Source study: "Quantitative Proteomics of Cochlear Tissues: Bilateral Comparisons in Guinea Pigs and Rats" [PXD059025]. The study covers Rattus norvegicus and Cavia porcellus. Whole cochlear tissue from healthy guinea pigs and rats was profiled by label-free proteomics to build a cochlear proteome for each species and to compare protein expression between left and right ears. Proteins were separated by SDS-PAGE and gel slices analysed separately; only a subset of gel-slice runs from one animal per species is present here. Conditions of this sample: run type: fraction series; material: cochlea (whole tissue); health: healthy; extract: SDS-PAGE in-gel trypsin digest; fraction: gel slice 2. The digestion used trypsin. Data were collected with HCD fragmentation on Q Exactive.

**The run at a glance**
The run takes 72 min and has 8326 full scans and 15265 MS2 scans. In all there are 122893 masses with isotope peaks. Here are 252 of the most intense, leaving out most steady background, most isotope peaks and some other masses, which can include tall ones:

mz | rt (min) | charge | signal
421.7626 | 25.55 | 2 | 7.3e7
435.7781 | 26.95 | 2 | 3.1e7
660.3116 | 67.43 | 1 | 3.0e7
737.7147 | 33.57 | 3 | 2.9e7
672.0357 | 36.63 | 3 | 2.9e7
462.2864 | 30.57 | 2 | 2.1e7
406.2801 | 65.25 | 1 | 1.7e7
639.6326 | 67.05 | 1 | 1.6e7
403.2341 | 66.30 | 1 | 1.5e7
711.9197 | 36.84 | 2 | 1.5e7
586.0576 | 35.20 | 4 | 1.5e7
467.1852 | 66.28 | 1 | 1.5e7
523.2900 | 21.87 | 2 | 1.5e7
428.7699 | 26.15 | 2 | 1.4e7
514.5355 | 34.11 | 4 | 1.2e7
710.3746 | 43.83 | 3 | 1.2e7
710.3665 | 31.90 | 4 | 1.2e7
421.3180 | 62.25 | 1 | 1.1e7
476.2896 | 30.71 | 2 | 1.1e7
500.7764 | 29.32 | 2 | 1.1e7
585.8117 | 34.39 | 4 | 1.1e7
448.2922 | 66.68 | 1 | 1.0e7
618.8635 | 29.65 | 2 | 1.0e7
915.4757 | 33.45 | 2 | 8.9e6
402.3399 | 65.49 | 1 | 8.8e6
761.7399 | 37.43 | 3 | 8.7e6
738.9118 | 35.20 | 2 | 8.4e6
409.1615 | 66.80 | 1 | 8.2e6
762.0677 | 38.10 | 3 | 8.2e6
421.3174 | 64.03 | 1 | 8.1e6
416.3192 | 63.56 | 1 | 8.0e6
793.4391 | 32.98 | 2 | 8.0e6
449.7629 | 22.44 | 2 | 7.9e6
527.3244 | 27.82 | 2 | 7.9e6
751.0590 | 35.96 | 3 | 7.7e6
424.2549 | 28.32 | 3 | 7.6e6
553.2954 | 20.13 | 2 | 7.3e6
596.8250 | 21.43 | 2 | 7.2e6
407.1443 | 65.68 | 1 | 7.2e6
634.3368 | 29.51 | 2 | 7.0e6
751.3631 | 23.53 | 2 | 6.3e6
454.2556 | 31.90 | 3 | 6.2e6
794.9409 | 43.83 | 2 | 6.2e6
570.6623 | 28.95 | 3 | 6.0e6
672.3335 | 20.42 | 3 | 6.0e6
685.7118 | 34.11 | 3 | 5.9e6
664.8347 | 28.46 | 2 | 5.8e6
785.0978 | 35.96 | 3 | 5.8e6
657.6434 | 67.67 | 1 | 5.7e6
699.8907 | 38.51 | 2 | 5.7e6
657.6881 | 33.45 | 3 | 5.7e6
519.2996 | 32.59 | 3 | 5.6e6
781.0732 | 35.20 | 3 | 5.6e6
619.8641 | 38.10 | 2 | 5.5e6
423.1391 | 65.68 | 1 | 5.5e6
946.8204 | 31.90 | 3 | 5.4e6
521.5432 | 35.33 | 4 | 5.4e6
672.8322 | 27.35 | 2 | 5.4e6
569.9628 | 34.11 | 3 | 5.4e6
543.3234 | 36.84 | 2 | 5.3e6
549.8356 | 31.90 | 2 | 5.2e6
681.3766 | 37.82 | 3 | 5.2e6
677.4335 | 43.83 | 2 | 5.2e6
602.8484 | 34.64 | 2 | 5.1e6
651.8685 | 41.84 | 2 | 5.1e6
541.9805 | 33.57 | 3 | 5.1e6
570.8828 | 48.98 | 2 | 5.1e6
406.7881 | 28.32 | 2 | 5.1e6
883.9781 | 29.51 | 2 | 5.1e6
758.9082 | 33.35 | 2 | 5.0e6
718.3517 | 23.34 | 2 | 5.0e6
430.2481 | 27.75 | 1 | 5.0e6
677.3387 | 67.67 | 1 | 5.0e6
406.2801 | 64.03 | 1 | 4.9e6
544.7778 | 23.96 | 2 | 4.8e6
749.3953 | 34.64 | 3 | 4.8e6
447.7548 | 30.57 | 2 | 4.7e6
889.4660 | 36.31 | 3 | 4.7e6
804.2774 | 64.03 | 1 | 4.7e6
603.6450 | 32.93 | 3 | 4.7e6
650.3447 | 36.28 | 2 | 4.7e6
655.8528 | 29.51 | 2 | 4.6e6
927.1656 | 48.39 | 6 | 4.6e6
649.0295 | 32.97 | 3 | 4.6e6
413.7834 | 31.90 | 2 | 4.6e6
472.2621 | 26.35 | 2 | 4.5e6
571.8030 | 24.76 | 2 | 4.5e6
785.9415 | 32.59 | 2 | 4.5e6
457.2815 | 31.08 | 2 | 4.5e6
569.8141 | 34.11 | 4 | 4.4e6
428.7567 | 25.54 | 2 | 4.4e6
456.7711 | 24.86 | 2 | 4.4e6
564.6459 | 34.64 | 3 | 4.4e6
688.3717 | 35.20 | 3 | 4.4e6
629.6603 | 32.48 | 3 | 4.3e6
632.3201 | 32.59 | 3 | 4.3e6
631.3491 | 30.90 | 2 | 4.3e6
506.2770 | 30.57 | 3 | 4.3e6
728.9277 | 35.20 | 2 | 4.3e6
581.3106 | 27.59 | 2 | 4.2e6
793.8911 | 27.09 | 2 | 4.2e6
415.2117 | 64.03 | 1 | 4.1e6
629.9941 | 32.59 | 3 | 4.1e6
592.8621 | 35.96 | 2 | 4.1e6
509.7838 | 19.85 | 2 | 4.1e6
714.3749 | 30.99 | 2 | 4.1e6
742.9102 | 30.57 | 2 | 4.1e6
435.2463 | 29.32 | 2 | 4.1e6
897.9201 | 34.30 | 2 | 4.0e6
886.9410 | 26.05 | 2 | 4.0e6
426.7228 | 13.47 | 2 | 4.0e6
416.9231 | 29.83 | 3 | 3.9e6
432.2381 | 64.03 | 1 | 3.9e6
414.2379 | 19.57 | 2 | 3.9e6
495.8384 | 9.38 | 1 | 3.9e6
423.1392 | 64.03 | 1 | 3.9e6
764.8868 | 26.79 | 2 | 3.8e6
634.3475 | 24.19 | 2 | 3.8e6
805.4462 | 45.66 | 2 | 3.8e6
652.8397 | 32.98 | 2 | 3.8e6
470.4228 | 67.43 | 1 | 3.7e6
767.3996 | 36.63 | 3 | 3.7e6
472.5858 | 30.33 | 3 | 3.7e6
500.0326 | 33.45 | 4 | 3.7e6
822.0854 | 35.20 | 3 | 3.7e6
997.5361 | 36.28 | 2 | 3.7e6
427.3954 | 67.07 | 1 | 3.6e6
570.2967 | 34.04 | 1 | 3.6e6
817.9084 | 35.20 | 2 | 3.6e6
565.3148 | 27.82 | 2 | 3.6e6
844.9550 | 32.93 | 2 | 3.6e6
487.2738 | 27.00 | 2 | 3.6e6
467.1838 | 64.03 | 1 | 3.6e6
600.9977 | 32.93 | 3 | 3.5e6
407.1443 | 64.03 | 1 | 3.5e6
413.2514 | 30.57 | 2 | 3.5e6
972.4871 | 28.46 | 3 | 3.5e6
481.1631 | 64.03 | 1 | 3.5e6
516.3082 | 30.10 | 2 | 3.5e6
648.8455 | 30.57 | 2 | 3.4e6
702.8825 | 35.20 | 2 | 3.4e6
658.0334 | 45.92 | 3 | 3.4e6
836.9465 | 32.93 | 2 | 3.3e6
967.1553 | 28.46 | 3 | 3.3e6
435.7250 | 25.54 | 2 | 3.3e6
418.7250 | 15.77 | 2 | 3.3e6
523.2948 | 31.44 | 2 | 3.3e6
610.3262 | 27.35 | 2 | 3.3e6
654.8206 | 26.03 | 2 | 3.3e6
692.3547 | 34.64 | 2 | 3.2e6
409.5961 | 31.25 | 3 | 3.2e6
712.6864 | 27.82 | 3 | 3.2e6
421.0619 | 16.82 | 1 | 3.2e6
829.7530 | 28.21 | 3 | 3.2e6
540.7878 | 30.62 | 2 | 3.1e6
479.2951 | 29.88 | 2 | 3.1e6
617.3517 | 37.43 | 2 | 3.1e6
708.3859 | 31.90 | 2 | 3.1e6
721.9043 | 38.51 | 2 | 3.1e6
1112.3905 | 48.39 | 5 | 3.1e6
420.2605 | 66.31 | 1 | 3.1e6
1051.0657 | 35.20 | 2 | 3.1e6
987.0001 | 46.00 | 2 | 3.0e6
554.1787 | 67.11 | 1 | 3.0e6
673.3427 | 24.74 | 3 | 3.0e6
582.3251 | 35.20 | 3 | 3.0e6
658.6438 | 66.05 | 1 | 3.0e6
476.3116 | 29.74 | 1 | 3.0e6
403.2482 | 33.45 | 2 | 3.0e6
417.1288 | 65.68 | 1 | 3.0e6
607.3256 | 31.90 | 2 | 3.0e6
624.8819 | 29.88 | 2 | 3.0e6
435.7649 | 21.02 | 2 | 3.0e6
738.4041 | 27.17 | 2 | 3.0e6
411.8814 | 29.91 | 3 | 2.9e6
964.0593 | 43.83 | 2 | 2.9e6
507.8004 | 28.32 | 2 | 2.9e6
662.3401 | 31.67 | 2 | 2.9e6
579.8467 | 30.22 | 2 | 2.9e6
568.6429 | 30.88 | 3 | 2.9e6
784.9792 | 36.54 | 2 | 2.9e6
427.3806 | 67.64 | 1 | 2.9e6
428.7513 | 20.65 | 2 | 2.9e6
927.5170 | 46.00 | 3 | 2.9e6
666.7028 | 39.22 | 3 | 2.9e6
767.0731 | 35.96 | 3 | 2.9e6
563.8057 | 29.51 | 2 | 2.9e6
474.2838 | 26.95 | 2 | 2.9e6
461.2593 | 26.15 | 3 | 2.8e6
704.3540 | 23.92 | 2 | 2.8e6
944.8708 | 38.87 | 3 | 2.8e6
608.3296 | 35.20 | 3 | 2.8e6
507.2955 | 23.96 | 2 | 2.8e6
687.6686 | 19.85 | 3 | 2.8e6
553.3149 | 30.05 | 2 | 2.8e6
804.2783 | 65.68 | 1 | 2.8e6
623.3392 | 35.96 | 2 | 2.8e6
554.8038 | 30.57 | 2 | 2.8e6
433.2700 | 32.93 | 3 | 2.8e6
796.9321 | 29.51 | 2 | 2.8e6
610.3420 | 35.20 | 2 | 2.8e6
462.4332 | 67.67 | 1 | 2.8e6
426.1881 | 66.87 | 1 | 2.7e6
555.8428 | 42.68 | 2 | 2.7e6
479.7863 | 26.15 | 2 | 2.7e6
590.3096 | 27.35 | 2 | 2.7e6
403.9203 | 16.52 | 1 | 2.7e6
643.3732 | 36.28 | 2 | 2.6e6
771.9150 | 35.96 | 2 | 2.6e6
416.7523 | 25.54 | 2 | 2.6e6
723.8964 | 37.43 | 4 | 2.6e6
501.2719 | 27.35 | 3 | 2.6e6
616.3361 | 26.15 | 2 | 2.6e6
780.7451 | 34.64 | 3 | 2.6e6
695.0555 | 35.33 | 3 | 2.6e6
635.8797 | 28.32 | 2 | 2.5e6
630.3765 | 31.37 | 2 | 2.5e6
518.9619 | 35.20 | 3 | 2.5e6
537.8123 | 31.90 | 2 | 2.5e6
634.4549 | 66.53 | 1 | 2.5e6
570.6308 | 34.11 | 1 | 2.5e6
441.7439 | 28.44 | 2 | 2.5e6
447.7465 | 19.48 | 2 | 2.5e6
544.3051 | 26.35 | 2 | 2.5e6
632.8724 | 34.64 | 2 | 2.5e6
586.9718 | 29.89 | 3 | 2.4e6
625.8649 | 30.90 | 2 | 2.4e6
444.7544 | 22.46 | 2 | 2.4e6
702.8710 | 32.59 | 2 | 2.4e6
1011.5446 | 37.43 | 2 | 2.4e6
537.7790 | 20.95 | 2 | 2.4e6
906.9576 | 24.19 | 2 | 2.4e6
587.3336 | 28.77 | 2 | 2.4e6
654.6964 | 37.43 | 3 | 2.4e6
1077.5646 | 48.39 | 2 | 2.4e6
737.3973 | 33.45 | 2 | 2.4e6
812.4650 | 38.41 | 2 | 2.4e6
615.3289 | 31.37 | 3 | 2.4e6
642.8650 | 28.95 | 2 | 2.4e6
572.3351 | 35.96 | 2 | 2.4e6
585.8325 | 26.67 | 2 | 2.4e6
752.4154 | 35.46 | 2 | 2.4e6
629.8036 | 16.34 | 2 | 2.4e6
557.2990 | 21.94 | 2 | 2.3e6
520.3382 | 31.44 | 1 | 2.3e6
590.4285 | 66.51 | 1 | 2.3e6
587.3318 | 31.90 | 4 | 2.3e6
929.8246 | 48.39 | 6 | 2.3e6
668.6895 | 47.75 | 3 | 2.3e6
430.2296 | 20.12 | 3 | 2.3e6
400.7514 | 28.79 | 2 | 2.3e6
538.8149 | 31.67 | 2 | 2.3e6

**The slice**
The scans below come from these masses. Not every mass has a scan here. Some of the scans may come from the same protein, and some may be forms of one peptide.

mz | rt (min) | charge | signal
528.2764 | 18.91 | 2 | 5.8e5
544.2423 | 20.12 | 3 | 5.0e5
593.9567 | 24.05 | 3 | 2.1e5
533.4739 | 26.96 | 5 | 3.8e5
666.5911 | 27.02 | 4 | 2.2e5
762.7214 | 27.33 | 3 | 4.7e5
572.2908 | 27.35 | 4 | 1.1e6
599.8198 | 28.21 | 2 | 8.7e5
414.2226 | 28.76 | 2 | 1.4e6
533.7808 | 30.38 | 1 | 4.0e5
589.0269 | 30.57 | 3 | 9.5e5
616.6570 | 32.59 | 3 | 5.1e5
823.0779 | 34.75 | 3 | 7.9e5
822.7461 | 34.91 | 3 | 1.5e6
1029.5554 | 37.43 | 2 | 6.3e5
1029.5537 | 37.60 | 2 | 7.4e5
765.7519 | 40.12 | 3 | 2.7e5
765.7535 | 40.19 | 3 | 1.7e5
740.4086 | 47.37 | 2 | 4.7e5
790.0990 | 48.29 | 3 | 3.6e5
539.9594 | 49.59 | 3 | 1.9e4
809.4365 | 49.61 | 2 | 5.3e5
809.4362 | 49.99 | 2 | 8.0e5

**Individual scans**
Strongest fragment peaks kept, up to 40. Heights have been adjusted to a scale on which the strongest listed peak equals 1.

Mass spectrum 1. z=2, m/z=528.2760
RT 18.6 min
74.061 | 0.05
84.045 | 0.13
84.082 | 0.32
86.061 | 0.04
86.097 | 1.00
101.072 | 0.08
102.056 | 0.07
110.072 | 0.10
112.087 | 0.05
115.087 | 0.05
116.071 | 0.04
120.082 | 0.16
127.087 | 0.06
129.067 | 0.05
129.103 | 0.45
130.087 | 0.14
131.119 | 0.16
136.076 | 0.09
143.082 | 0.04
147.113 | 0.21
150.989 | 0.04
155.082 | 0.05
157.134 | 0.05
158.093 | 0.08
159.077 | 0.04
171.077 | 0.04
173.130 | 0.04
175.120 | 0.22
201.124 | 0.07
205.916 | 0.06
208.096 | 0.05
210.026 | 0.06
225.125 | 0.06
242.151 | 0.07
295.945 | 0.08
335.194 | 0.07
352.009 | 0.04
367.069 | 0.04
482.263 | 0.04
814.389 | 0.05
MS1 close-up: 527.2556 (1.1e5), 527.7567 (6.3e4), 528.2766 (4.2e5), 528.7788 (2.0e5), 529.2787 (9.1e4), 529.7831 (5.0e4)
Plausible peptides:
1) IQSSGTFSTK, probability 90%
Labelled peaks: {"imm L/I": 86.10, "y(1)-H2O": 129.10, "imm K-NH3": 84.08, "y(1)": 147.11, "imm F": 120.08, "y(1)-NH3": 130.09, "imm Q-NH3": 84.05, "imm Q": 101.07, "b(2)": 242.15, "y(3)": 335.19, "b(2)-NH3": 225.13, "imm T": 74.06, "y(8)": 814.39, "y(4)": 482.26}

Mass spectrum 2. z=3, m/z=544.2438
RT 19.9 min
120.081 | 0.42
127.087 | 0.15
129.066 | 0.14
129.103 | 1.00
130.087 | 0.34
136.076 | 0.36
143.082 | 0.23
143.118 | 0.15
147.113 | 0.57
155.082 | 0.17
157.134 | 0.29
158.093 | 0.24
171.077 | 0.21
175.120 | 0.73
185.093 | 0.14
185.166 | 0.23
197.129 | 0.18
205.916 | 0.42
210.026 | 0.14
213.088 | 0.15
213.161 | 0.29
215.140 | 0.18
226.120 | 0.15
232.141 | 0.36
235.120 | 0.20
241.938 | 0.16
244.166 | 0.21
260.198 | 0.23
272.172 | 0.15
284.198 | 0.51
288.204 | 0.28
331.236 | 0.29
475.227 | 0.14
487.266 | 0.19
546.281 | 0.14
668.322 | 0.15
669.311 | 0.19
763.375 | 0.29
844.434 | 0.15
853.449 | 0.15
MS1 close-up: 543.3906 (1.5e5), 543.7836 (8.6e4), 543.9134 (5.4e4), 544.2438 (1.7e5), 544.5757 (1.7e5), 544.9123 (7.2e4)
Plausible peptides:
1) HPDGSYSAFGHQN[Deamidated]GR, probability 65%
Labelled peaks: {"y(1)": 175.12, "imm F": 120.08, "y(2)": 232.14, "imm Y": 136.08, "y(1)-NH3": 158.09, "b(2)": 235.12, "y(6)": 669.31, "y(4)": 475.23}

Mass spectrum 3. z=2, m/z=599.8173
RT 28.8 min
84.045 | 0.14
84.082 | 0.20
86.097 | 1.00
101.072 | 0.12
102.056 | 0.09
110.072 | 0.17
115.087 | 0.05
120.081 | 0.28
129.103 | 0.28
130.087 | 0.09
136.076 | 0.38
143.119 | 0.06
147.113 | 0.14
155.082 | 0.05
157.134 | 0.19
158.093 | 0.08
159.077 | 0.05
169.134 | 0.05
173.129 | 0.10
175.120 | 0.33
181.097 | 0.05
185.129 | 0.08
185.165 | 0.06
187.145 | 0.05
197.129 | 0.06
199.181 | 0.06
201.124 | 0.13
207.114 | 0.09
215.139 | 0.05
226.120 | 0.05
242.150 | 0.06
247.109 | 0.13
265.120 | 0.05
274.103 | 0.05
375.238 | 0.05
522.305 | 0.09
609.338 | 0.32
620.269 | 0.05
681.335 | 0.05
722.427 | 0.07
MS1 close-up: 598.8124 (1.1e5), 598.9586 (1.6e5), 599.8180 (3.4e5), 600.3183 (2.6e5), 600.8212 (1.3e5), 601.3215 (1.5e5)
Plausible peptides:
1) AIGYLSAGYQR, probability 90%
Labelled peaks: {"imm L/I": 86.10, "imm Y": 136.08, "y(1)": 175.12, "a(2)": 157.13, "imm Q-NH3": 84.05, "imm Q": 101.07, "b(2)": 185.13, "y(1)-NH3": 158.09, "b(3)": 242.15, "y(6)": 681.34}

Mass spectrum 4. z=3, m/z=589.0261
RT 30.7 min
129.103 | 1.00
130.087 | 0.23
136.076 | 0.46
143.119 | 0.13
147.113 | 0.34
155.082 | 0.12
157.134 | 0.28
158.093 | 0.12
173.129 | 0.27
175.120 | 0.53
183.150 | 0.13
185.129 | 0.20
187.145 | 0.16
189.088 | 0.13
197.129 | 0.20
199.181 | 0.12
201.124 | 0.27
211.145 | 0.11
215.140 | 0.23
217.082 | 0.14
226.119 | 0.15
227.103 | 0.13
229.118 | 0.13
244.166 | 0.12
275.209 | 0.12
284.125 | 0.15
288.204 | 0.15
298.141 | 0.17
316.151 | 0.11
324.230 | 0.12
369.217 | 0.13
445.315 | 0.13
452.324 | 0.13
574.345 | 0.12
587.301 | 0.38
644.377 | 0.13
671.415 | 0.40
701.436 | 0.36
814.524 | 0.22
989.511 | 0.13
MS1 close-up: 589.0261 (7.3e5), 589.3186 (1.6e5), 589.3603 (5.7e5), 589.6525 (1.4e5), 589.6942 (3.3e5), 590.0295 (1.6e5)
Plausible peptides:
1) DTVVKPLLVEPEGIKK, probability 90%
Labelled peaks: {"y(1)-H2O": 129.10, "y(6)": 671.42, "y(1)": 147.11, "y(1)-NH3": 130.09, "b(3)-H2O": 298.14, "PEG internal": 284.13, "b(2)": 217.08, "KPLL internal": 452.32, "a(2)": 189.09, "y(4)": 445.32, "y(2)": 275.21, "PLL internal": 324.23, "b(3)": 316.15}

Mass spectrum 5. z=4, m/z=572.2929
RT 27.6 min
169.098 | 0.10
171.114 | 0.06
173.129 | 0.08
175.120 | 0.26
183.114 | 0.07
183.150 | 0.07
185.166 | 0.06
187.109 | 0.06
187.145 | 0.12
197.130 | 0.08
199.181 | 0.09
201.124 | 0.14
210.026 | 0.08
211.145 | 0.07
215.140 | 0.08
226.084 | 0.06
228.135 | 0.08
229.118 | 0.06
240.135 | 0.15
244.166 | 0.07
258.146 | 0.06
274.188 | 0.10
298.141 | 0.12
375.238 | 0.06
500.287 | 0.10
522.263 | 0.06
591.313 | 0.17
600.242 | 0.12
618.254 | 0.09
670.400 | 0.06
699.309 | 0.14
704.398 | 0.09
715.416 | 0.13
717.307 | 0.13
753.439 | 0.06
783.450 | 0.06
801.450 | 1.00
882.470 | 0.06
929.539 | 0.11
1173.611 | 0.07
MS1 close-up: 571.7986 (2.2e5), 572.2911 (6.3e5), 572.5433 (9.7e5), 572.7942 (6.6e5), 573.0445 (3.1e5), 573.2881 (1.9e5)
Plausible peptides:
1) YTDHTVPAEVDEKPLSETVR, probability 99%
Labelled peaks: {"y(7)": 801.45, "y(1)": 175.12, "y(5)": 591.31, "EK-H2O internal": 240.14, "TV internal": 201.12, "b(6)-H2O": 699.31, "b(5)-H2O": 600.24, "PAE internal": 298.14, "y(8)": 929.54, "PA internal": 169.10, "y(2)": 274.19, "b(5)": 618.25, "y(6)": 704.40, "TV-CO internal": 173.13, "VP internal": 197.13, "PL-CO internal": 183.15, "TV-H2O internal": 183.11, "y(10)": 1173.61, "PL internal": 211.15, "EV internal": 229.12, "EK internal": 258.15, "y(3)": 375.24}

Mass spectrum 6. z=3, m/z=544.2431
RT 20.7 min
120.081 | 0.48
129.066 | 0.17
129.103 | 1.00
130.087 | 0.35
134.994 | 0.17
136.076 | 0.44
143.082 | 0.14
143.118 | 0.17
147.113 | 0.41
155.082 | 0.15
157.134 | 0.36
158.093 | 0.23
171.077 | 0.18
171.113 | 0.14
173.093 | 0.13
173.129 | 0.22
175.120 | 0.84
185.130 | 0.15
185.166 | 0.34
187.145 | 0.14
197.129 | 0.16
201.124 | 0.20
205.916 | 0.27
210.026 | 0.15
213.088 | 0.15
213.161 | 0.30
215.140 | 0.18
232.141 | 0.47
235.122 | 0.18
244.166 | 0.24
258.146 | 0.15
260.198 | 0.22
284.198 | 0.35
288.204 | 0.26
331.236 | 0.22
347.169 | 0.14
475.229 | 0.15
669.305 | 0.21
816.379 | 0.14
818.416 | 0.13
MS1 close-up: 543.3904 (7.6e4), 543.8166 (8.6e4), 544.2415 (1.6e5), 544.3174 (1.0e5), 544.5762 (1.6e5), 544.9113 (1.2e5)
Plausible peptides:
1) HPDGSYSAFGHQN[Deamidated]GR, probability 99%
Labelled peaks: {"y(1)": 175.12, "imm F": 120.08, "y(2)": 232.14, "imm Y": 136.08, "y(1)-NH3": 158.09, "y(6)": 669.31, "b(2)": 235.12, "y(4)": 475.23, "y(7)": 816.38, "y(3)": 347.17}

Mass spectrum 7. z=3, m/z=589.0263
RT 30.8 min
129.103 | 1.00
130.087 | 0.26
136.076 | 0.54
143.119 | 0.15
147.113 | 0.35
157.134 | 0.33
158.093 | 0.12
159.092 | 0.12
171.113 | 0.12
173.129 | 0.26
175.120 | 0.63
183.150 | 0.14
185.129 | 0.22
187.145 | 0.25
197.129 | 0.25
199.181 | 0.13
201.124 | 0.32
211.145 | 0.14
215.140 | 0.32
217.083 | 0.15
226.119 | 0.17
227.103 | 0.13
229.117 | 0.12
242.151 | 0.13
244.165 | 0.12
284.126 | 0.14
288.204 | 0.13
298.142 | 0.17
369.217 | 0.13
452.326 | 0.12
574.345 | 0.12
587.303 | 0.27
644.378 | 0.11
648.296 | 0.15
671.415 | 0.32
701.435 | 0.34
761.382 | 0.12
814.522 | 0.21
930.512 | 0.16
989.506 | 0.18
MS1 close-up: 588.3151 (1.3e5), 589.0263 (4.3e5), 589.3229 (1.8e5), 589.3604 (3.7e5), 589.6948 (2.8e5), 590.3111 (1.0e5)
The same precursor as scan 4 and at about the same time. Shared peaks include scan 4's b(2), y(1) and y(6).
Plausible peptides:
1) DTVVKPLLVEPEGIKK, probability 90%
Labelled peaks: {"y(1)-H2O": 129.10, "y(1)": 147.11, "y(6)": 671.42, "y(1)-NH3": 130.09, "b(3)-H2O": 298.14, "b(2)": 217.08, "y(5)": 574.35}

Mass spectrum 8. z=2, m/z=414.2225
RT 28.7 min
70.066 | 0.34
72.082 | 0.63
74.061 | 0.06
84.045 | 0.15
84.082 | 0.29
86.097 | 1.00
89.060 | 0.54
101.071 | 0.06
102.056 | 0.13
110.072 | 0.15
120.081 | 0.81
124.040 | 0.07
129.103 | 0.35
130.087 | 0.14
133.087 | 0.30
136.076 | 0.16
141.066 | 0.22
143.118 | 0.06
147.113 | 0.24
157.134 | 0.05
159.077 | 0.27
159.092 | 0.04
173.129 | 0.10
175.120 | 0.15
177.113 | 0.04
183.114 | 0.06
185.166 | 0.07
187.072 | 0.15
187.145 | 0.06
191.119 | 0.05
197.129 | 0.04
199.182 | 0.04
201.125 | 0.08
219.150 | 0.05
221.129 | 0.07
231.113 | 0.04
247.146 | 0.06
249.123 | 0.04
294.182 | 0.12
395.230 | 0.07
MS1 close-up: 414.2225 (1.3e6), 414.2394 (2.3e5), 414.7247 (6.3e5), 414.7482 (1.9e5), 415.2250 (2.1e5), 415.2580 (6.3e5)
Plausible peptides:
1) GEVFTFK, probability 90%
Labelled peaks: {"imm F": 120.08, "imm V": 72.08, "y(1)-H2O": 129.10, "imm K-NH3": 84.08, "a(2)": 159.08, "y(1)": 147.11, "imm E-H2O": 84.05, "b(2)": 187.07, "y(1)-NH3": 130.09, "imm E": 102.06, "y(2)": 294.18, "y(3)": 395.23, "imm T": 74.06}

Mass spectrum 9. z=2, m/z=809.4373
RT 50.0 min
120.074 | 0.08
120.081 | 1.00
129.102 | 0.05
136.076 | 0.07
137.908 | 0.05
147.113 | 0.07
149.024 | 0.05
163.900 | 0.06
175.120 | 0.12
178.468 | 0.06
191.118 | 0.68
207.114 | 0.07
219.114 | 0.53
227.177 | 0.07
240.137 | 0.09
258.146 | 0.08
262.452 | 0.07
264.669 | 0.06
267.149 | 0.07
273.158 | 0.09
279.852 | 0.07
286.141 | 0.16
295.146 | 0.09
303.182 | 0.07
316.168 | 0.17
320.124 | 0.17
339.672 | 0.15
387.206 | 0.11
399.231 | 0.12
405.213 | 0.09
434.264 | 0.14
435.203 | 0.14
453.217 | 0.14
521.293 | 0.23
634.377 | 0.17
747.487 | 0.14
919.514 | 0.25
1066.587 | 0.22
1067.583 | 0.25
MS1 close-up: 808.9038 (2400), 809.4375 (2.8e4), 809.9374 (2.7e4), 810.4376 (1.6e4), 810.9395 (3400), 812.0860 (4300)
Plausible peptides:
1) AFFSVFGDILSSSIK, probability 99%
Labelled peaks: {"imm F": 120.08, "a(2)": 191.12, "b(2)": 219.11, "y(9)": 919.51, "y(10) 13C": 1067.58, "y(5)": 521.29, "y(10)": 1066.59, "FGD internal": 320.12, "y(6)": 634.38, "GDI internal": 286.14, "y(4)": 434.26, "b(4)-H2O": 435.20, "b(4)": 453.22, "FF internal": 295.15, "FF-CO internal": 267.15, "y(1)": 147.11, "IL internal": 227.18, "y(1)-H2O": 129.10}

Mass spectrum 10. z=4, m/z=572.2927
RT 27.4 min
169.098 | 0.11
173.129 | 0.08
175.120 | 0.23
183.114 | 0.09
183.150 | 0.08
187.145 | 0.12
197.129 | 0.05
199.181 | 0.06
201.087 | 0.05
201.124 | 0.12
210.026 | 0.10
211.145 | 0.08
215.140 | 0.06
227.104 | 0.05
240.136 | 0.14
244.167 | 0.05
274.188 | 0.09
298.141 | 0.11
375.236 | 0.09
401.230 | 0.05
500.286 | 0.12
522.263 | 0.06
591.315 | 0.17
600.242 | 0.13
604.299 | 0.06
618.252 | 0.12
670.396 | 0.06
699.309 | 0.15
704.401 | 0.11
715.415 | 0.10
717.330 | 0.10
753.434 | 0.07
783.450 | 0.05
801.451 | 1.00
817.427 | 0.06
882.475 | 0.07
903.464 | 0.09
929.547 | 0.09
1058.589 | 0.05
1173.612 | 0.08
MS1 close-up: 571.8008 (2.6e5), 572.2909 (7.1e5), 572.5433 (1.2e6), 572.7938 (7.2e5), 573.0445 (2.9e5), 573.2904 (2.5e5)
Same precursor as scan 5 and at about the same time. The peaks in common include that scan's y(1), y(2), y(3), y(5), y(6), y(7), y(8) and y(10).
Plausible peptides:
1) YTDHTVPAEVDEKPLSETVR, probability 99%
Labelled peaks: {"y(7)": 801.45, "y(1)": 175.12, "y(5)": 591.32, "b(6)-H2O": 699.31, "b(5)-H2O": 600.24, "TV internal": 201.12, "b(5)": 618.25, "PA internal": 169.10, "PAE internal": 298.14, "y(6)": 704.40, "b(6)": 717.33, "y(8)": 929.55, "y(2)": 274.19, "TV-H2O internal": 183.11, "y(3)": 375.24, "PL internal": 211.15, "y(10)": 1173.61, "TV-CO internal": 173.13, "PL-CO internal": 183.15, "AE internal": 201.09, "y(7)^2": 401.23, "y(9)": 1058.59, "VP internal": 197.13}

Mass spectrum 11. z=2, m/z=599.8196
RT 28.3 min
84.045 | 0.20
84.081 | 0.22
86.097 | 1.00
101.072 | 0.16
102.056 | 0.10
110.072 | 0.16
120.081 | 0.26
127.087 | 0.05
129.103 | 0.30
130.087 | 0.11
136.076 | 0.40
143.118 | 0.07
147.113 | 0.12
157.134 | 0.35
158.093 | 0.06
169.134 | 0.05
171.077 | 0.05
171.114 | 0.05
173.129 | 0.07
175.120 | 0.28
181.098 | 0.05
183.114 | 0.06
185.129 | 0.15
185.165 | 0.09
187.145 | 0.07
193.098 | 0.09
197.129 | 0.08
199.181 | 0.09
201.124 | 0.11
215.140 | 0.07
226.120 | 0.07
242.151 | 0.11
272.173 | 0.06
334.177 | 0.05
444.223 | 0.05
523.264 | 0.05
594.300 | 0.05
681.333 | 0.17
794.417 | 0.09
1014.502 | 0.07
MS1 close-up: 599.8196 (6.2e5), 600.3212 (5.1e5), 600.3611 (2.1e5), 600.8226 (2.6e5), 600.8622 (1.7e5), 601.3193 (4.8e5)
Same precursor as scan 3 and at about the same time. Shared peaks include that scan's b(2), b(3), y(1) and y(6).
Plausible peptides:
1) AIGYLSAGYQR, probability 99%
Labelled peaks: {"imm L/I": 86.10, "imm Y": 136.08, "a(2)": 157.13, "y(1)": 175.12, "imm Q-NH3": 84.05, "y(6)": 681.33, "imm Q": 101.07, "b(2)": 185.13, "b(3)": 242.15, "LS internal": 201.12, "y(7)": 794.42, "y(9)": 1014.50, "IG-CO internal": 143.12, "LS-CO internal": 173.13, "y(1)-NH3": 158.09, "LS-H2O internal": 183.11, "y(4)": 523.26, "y(5)": 594.30, "IGY internal": 334.18, "IG internal": 171.11}

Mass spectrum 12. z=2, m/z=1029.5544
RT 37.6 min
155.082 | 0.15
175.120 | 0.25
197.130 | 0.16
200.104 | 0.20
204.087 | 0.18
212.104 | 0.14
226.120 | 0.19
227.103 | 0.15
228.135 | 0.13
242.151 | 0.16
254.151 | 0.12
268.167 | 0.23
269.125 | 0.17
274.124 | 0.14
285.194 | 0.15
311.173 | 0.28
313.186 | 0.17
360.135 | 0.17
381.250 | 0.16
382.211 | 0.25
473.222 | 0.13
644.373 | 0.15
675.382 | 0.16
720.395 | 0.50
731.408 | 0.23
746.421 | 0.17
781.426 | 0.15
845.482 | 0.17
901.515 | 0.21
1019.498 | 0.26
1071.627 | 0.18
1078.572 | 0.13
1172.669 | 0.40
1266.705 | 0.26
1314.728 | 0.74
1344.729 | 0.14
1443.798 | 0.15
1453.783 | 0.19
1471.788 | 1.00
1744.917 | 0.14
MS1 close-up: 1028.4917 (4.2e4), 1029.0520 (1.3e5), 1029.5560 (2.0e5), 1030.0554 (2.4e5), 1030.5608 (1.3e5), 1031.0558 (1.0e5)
Plausible peptides:
1) AGALC[Carbamidomethyl]LPSDTGLGLSPTASLR with an M+1 precursor, probability 99%
Labelled peaks: {"y(15)": 1471.79, "y(12)": 1172.67, "y(1)": 175.12, "y(7)": 731.41, "y(9)": 901.52, "b(3)": 200.10, "y(15)-H2O": 1453.78, "y(11)": 1071.63, "b(4)": 313.19, "GAL internal": 242.15, "a(4)": 285.19, "y(6)": 644.37, "y(17)": 1744.92, "GLG internal": 228.14, "b(5)": 473.22}

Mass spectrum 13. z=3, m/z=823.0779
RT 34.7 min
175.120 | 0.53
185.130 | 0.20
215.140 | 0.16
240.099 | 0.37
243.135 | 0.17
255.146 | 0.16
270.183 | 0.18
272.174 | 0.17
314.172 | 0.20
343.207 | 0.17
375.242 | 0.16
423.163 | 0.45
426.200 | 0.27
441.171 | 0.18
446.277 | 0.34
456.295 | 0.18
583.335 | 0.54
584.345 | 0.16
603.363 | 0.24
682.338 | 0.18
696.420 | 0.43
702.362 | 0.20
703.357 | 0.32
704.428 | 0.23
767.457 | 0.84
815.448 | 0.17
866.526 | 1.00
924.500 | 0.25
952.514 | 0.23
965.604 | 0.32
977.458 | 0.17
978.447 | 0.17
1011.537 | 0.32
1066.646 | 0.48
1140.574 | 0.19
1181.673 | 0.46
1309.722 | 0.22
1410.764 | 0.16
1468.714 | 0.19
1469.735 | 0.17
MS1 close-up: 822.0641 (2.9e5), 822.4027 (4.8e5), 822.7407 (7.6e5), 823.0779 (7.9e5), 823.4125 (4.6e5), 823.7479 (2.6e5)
Plausible peptides:
1) QQNSYGGFSSTQDTVVALHALSR with an M+1 precursor, probability 60%
2) QQN[Deamidated]SYGGFSSTQDTVVALHALSR, probability 25%
3) Q[Deamidated]QNSYGGFSSTQDTVVALHALSR, probability 10%
A deamidated peptide is hard to tell from a heavier isotope of the unmodified one.
Labelled peaks (best match): {"y(8)": 866.53, "y(7)": 767.46, "y(5)": 583.34, "y(1)": 175.12, "y(10)": 1066.65, "y(11)": 1181.67, "y(6)": 696.42, "b(2)-NH3": 240.10, "y(4)": 446.28, "y(9)": 965.60, "y(12)": 1309.72, "AL internal": 185.13, "VVA internal": 270.18, "b(4)-NH3": 441.17, "y(13)": 1410.76, "y(3)": 375.24}

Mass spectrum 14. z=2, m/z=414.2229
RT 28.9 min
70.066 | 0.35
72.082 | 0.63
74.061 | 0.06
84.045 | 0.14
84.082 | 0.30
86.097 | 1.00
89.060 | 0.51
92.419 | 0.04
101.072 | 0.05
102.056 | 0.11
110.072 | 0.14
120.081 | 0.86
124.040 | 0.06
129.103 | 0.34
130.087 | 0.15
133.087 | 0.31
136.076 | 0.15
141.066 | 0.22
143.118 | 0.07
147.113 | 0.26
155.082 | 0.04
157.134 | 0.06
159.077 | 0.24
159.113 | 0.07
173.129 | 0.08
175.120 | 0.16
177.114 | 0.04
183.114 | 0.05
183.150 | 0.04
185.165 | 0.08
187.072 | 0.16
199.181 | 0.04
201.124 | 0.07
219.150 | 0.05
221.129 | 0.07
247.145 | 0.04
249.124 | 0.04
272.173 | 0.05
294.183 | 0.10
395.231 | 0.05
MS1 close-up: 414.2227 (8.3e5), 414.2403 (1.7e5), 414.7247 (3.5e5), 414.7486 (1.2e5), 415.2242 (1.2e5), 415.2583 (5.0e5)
Same precursor as scan 8 and at about the same time. Shared peaks include scan 8's b(2), y(1), y(2) and y(3).
Plausible peptides:
1) GEVFTFK, probability 90%
Labelled peaks: {"imm F": 120.08, "imm V": 72.08, "y(1)-H2O": 129.10, "imm K-NH3": 84.08, "y(1)": 147.11, "a(2)": 159.08, "b(2)": 187.07, "y(1)-NH3": 130.09, "imm E-H2O": 84.05, "imm E": 102.06, "y(2)": 294.18, "imm T": 74.06, "y(3)": 395.23}

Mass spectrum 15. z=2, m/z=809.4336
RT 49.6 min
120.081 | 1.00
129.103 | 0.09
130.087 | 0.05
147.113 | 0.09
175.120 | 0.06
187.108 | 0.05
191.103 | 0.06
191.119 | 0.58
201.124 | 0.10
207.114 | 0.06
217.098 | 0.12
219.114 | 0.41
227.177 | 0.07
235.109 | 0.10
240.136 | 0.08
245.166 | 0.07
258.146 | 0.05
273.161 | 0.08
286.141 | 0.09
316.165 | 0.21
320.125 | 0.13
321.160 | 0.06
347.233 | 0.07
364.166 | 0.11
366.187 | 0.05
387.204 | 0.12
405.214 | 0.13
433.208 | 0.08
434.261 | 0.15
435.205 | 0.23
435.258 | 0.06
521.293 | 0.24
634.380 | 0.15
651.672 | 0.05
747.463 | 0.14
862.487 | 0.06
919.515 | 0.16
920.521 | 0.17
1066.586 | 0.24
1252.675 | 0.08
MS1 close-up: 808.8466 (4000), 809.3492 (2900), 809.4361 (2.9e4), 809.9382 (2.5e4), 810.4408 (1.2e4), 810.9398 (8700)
Same precursor as scan 9 and at about the same time. Recurring here: scan 9's b(2), y(1), y(4), y(5), y(6), y(9) and y(10).
Plausible peptides:
1) AFFSVFGDILSSSIK, probability 99%
Labelled peaks: {"imm F": 120.08, "a(2)": 191.12, "b(2)": 219.11, "y(5)": 521.29, "y(10)": 1066.59, "b(4)-H2O": 435.21, "y(9) 13C": 920.52, "y(9)": 919.52, "y(6)": 634.38, "y(4)": 434.26, "y(7)": 747.46, "FGD internal": 320.13, "FS-H2O internal": 217.10, "FS internal": 235.11, "LS internal": 201.12, "y(1)": 147.11, "GDI internal": 286.14, "y(1)-H2O": 129.10, "y(12)": 1252.68, "FGDI internal": 433.21, "IL internal": 227.18, "y(3)": 347.23, "FS-CO internal": 207.11, "y(8)": 862.49, "y(1)-NH3": 130.09, "b(3)": 366.19, "SV internal": 187.11}

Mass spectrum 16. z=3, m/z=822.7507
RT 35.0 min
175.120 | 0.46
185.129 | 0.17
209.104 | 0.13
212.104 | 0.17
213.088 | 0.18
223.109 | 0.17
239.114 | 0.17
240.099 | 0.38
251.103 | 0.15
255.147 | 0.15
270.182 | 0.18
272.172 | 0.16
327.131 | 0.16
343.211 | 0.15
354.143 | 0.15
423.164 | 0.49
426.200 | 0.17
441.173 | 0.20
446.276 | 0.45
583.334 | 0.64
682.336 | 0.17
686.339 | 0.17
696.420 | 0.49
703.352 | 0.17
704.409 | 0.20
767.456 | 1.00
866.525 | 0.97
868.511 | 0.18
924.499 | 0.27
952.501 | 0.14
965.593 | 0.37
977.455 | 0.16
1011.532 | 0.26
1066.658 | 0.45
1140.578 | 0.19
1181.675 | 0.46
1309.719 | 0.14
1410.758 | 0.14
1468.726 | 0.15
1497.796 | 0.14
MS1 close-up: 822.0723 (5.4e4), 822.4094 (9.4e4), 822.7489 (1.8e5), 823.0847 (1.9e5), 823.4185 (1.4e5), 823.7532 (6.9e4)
Plausible peptides:
1) QQNSYGGFSSTQDTVVALHALSR, probability 99%
Labelled peaks: {"y(7)": 767.46, "y(8)": 866.53, "y(5)": 583.33, "y(6)": 696.42, "y(1)": 175.12, "y(11)": 1181.68, "y(10)": 1066.66, "y(4)": 446.28, "b(2)-NH3": 240.10, "y(9)": 965.59, "b(4)-NH3": 441.17, "VVA internal": 270.18, "AL internal": 185.13, "b(2)-H2O": 239.11, "SY-CO internal": 223.11, "b(3)-NH3": 354.14, "SY internal": 251.10, "y(12)": 1309.72, "y(14)": 1497.80, "y(13)": 1410.76, "HA internal": 209.10}

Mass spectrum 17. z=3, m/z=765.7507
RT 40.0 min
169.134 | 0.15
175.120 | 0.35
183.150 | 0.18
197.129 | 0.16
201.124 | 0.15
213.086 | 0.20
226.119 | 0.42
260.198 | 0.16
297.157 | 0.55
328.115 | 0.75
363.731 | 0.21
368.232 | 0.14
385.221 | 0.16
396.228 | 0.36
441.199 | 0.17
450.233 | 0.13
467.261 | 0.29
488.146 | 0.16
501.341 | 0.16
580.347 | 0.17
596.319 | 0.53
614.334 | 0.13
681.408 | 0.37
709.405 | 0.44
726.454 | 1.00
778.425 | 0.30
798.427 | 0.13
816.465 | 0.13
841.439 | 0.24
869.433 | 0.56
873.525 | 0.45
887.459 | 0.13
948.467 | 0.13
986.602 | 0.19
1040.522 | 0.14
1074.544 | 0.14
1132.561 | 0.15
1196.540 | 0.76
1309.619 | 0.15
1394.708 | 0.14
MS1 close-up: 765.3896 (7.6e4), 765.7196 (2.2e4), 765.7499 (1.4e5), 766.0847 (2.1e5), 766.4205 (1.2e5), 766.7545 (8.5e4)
Plausible peptides:
1) IRDPNLC[Carbamidomethyl]PDDLLFPQAVAIK, probability 99%
Labelled peaks: {"y(7)": 726.45, "b(10)": 1196.54, "PDD internal": 328.12, "b(7)": 869.43, "PQA internal": 297.16, "b(5)": 596.32, "y(8)": 873.53, "b(6)": 709.41, "PQ internal": 226.12, "a(6)": 681.41, "PQAV internal": 396.23, "PQAVA internal": 467.26, "a(7)": 841.44, "y(7)^2": 363.73, "DP internal": 213.09, "y(9)": 986.60, "PDDL internal": 441.20, "PQAVAI internal": 580.35, "b(3)": 385.22, "y(5)": 501.34, "y(2)": 260.20, "C[Carbamidomethyl]PDD internal": 488.15, "b(11)": 1309.62, "b(8)-H2O": 948.47}

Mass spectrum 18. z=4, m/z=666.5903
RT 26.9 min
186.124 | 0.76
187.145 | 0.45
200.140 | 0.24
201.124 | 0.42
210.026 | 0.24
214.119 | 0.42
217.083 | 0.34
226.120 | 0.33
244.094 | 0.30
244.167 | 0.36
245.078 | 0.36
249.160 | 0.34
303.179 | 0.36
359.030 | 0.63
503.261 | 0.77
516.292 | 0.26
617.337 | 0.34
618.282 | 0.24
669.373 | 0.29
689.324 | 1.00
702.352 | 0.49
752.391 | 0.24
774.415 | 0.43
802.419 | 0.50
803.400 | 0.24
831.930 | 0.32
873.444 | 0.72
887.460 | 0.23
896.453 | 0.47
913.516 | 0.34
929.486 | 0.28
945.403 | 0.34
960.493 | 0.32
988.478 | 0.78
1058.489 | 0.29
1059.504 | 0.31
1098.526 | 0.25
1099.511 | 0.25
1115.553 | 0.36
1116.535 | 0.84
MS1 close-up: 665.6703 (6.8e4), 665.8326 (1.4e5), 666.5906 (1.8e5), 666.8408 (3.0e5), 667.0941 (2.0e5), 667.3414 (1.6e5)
Plausible peptides:
1) SLDEEAVKEDNSIHWERPQKPR, probability 90%
Labelled peaks: {"y(14)^2": 896.45, "y(12)^2": 774.42, "b(2)": 201.12, "y(9)^2": 617.34, "y(13)^2": 831.93, "y(15)^2": 960.49, "b(18)-H2O^2": 1059.50}
Probably co-isolated: NVQDAIADAEQR [z=2] - b(2) 214.12, y(2) 303.18, y(4) 503.26, y(6) 689.32, y(8) 873.44, y(9) 988.48, y(10) 1116.54

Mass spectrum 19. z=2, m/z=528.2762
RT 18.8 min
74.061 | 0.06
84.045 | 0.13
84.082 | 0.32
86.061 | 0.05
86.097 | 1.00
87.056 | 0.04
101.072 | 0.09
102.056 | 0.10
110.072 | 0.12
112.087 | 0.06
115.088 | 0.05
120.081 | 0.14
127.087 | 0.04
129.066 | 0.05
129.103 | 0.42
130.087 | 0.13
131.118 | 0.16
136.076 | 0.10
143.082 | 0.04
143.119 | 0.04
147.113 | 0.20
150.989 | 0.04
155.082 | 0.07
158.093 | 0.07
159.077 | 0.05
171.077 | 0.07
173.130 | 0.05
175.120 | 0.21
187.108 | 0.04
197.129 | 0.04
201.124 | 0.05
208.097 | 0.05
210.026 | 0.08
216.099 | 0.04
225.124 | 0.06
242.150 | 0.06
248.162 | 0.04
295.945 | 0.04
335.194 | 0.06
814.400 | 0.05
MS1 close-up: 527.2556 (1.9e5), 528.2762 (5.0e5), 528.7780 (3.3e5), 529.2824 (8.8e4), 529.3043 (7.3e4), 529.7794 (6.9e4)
The same precursor as scan 1 and at about the same time. Recurring here: scan 1's b(2), y(1), y(3) and y(8).
Plausible peptides:
1) IQSSGTFSTK, probability 90%
Labelled peaks: {"imm L/I": 86.10, "y(1)-H2O": 129.10, "imm K-NH3": 84.08, "y(1)": 147.11, "imm F": 120.08, "imm Q-NH3": 84.05, "y(1)-NH3": 130.09, "imm Q": 101.07, "y(3)": 335.19, "b(2)": 242.15, "b(2)-NH3": 225.12, "imm T": 74.06, "y(8)": 814.40, "y(2)": 248.16}

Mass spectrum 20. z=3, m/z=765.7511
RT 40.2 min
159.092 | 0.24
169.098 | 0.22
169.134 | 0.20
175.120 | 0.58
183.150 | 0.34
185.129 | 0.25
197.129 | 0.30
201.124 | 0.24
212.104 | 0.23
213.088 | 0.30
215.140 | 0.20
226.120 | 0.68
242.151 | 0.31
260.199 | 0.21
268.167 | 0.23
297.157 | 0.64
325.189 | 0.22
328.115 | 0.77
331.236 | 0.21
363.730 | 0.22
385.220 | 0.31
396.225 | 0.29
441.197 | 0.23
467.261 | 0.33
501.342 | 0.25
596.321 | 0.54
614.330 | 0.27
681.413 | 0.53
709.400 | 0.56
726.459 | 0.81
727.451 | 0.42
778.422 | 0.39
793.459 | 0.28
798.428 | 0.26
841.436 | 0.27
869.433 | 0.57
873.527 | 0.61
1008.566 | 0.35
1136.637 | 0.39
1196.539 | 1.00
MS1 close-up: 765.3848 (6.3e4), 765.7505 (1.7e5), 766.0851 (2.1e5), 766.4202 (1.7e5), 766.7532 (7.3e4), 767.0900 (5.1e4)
The same precursor as scan 17 and at about the same time. Recurring here: that scan's b(6), b(7), b(10), y(2), y(5), y(7), y(7)^2 and y(8).
Plausible peptides:
1) IRDPNLC[Carbamidomethyl]PDDLLFPQAVAIK, probability 99%
Labelled peaks: {"b(10)": 1196.54, "y(7)": 726.46, "PDD internal": 328.12, "PQA internal": 297.16, "y(8)": 873.53, "b(7)": 869.43, "b(6)": 709.40, "b(5)": 596.32, "a(6)": 681.41, "PQAVA internal": 467.26, "AVA internal": 242.15, "b(3)": 385.22, "PQAV internal": 396.23, "a(7)": 841.44, "y(5)": 501.34, "y(7)^2": 363.73, "PNL internal": 325.19, "y(3)": 331.24, "y(2)": 260.20}

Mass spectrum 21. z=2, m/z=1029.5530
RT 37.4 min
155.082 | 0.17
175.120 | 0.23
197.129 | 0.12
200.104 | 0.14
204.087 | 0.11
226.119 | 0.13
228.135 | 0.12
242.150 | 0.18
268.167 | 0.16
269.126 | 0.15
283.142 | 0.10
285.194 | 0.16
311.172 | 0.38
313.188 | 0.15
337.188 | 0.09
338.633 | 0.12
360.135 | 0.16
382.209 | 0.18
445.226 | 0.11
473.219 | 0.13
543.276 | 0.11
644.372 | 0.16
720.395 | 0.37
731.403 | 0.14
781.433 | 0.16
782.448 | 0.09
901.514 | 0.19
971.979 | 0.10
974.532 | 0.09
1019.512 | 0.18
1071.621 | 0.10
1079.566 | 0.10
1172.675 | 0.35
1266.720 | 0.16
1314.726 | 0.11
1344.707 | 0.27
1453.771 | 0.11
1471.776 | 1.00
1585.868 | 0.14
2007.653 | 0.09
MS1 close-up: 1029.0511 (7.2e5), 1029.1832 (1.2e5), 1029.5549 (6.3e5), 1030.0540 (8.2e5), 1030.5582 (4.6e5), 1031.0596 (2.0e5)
Plausible peptides:
1) AGALC[Carbamidomethyl]LPSDTGLGLSPTASLR with an M+1 precursor, probability 99%
Labelled peaks: {"y(15)": 1471.78, "y(12)": 1172.68, "y(1)": 175.12, "y(9)": 901.51, "GAL internal": 242.15, "y(6)": 644.37, "a(4)": 285.19, "b(4)": 313.19, "y(7)": 731.40, "b(3)": 200.10, "b(5)": 473.22, "GLG internal": 228.14, "y(15)-H2O": 1453.77, "a(5)": 445.23, "y(11)": 1071.62}

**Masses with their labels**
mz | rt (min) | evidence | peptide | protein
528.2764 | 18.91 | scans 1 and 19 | IQSSGTFSTK | Murinoglobulin (Q60488)
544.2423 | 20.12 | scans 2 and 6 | HPDGSYSAFGHQN[Deamidated]GR | Murinoglobulin (Q60488)
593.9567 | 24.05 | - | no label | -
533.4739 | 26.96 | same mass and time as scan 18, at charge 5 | SLDEEAVKEDNSIHWERPQKPR | Murinoglobulin (Q60488)
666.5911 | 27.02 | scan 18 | SLDEEAVKEDNSIHWERPQKPR | Murinoglobulin (Q60488)
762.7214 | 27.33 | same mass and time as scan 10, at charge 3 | YTDHTVPAEVDEKPLSETVR | Murinoglobulin (Q60488)
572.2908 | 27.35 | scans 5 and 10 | YTDHTVPAEVDEKPLSETVR | Murinoglobulin (Q60488)
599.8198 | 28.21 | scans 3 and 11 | AIGYLSAGYQR | Murinoglobulin (Q60488)
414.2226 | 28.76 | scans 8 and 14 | GEVFTFK | Murinoglobulin (Q60488)
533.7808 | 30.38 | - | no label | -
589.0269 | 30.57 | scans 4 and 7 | DTVVKPLLVEPEGIKK | Murinoglobulin (Q60488)
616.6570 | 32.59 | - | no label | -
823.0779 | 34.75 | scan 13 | QQNSYGGFSSTQDTVVALHALSR with an M+1 precursor (uncertain) | Murinoglobulin (Q60488)
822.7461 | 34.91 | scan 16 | QQNSYGGFSSTQDTVVALHALSR | Murinoglobulin (Q60488)
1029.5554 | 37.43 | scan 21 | AGALC[Carbamidomethyl]LPSDTGLGLSPTASLR with an M+1 precursor | Murinoglobulin (Q60488)
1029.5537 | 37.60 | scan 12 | AGALC[Carbamidomethyl]LPSDTGLGLSPTASLR with an M+1 precursor | Murinoglobulin (Q60488)
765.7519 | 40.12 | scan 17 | IRDPNLC[Carbamidomethyl]PDDLLFPQAVAIK | Murinoglobulin (Q60488)
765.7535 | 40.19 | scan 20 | IRDPNLC[Carbamidomethyl]PDDLLFPQAVAIK | Murinoglobulin (Q60488)
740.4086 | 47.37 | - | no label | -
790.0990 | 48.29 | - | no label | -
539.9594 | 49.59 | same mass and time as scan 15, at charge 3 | AFFSVFGDILSSSIK | Murinoglobulin (Q60488)
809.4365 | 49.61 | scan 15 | AFFSVFGDILSSSIK | Murinoglobulin (Q60488)
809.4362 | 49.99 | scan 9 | AFFSVFGDILSSSIK | Murinoglobulin (Q60488)

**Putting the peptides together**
- Scans 1, 3, 4, 5, 6, 7, 8, 9, 10, 11, 12, 13, 14, 15, 16, 17, 18, 19, 20 and 21: 11 peptides of Murinoglobulin (Q60488, Cavia porcellus). These scans cover residues 684-723, 758-778, 796-802, 888-903, 937-951, 995-1005, 1011-1025, 1160-1181, 1232-1254 and 1271-1280 of its 1464 residues. Scan 2 may belong here too.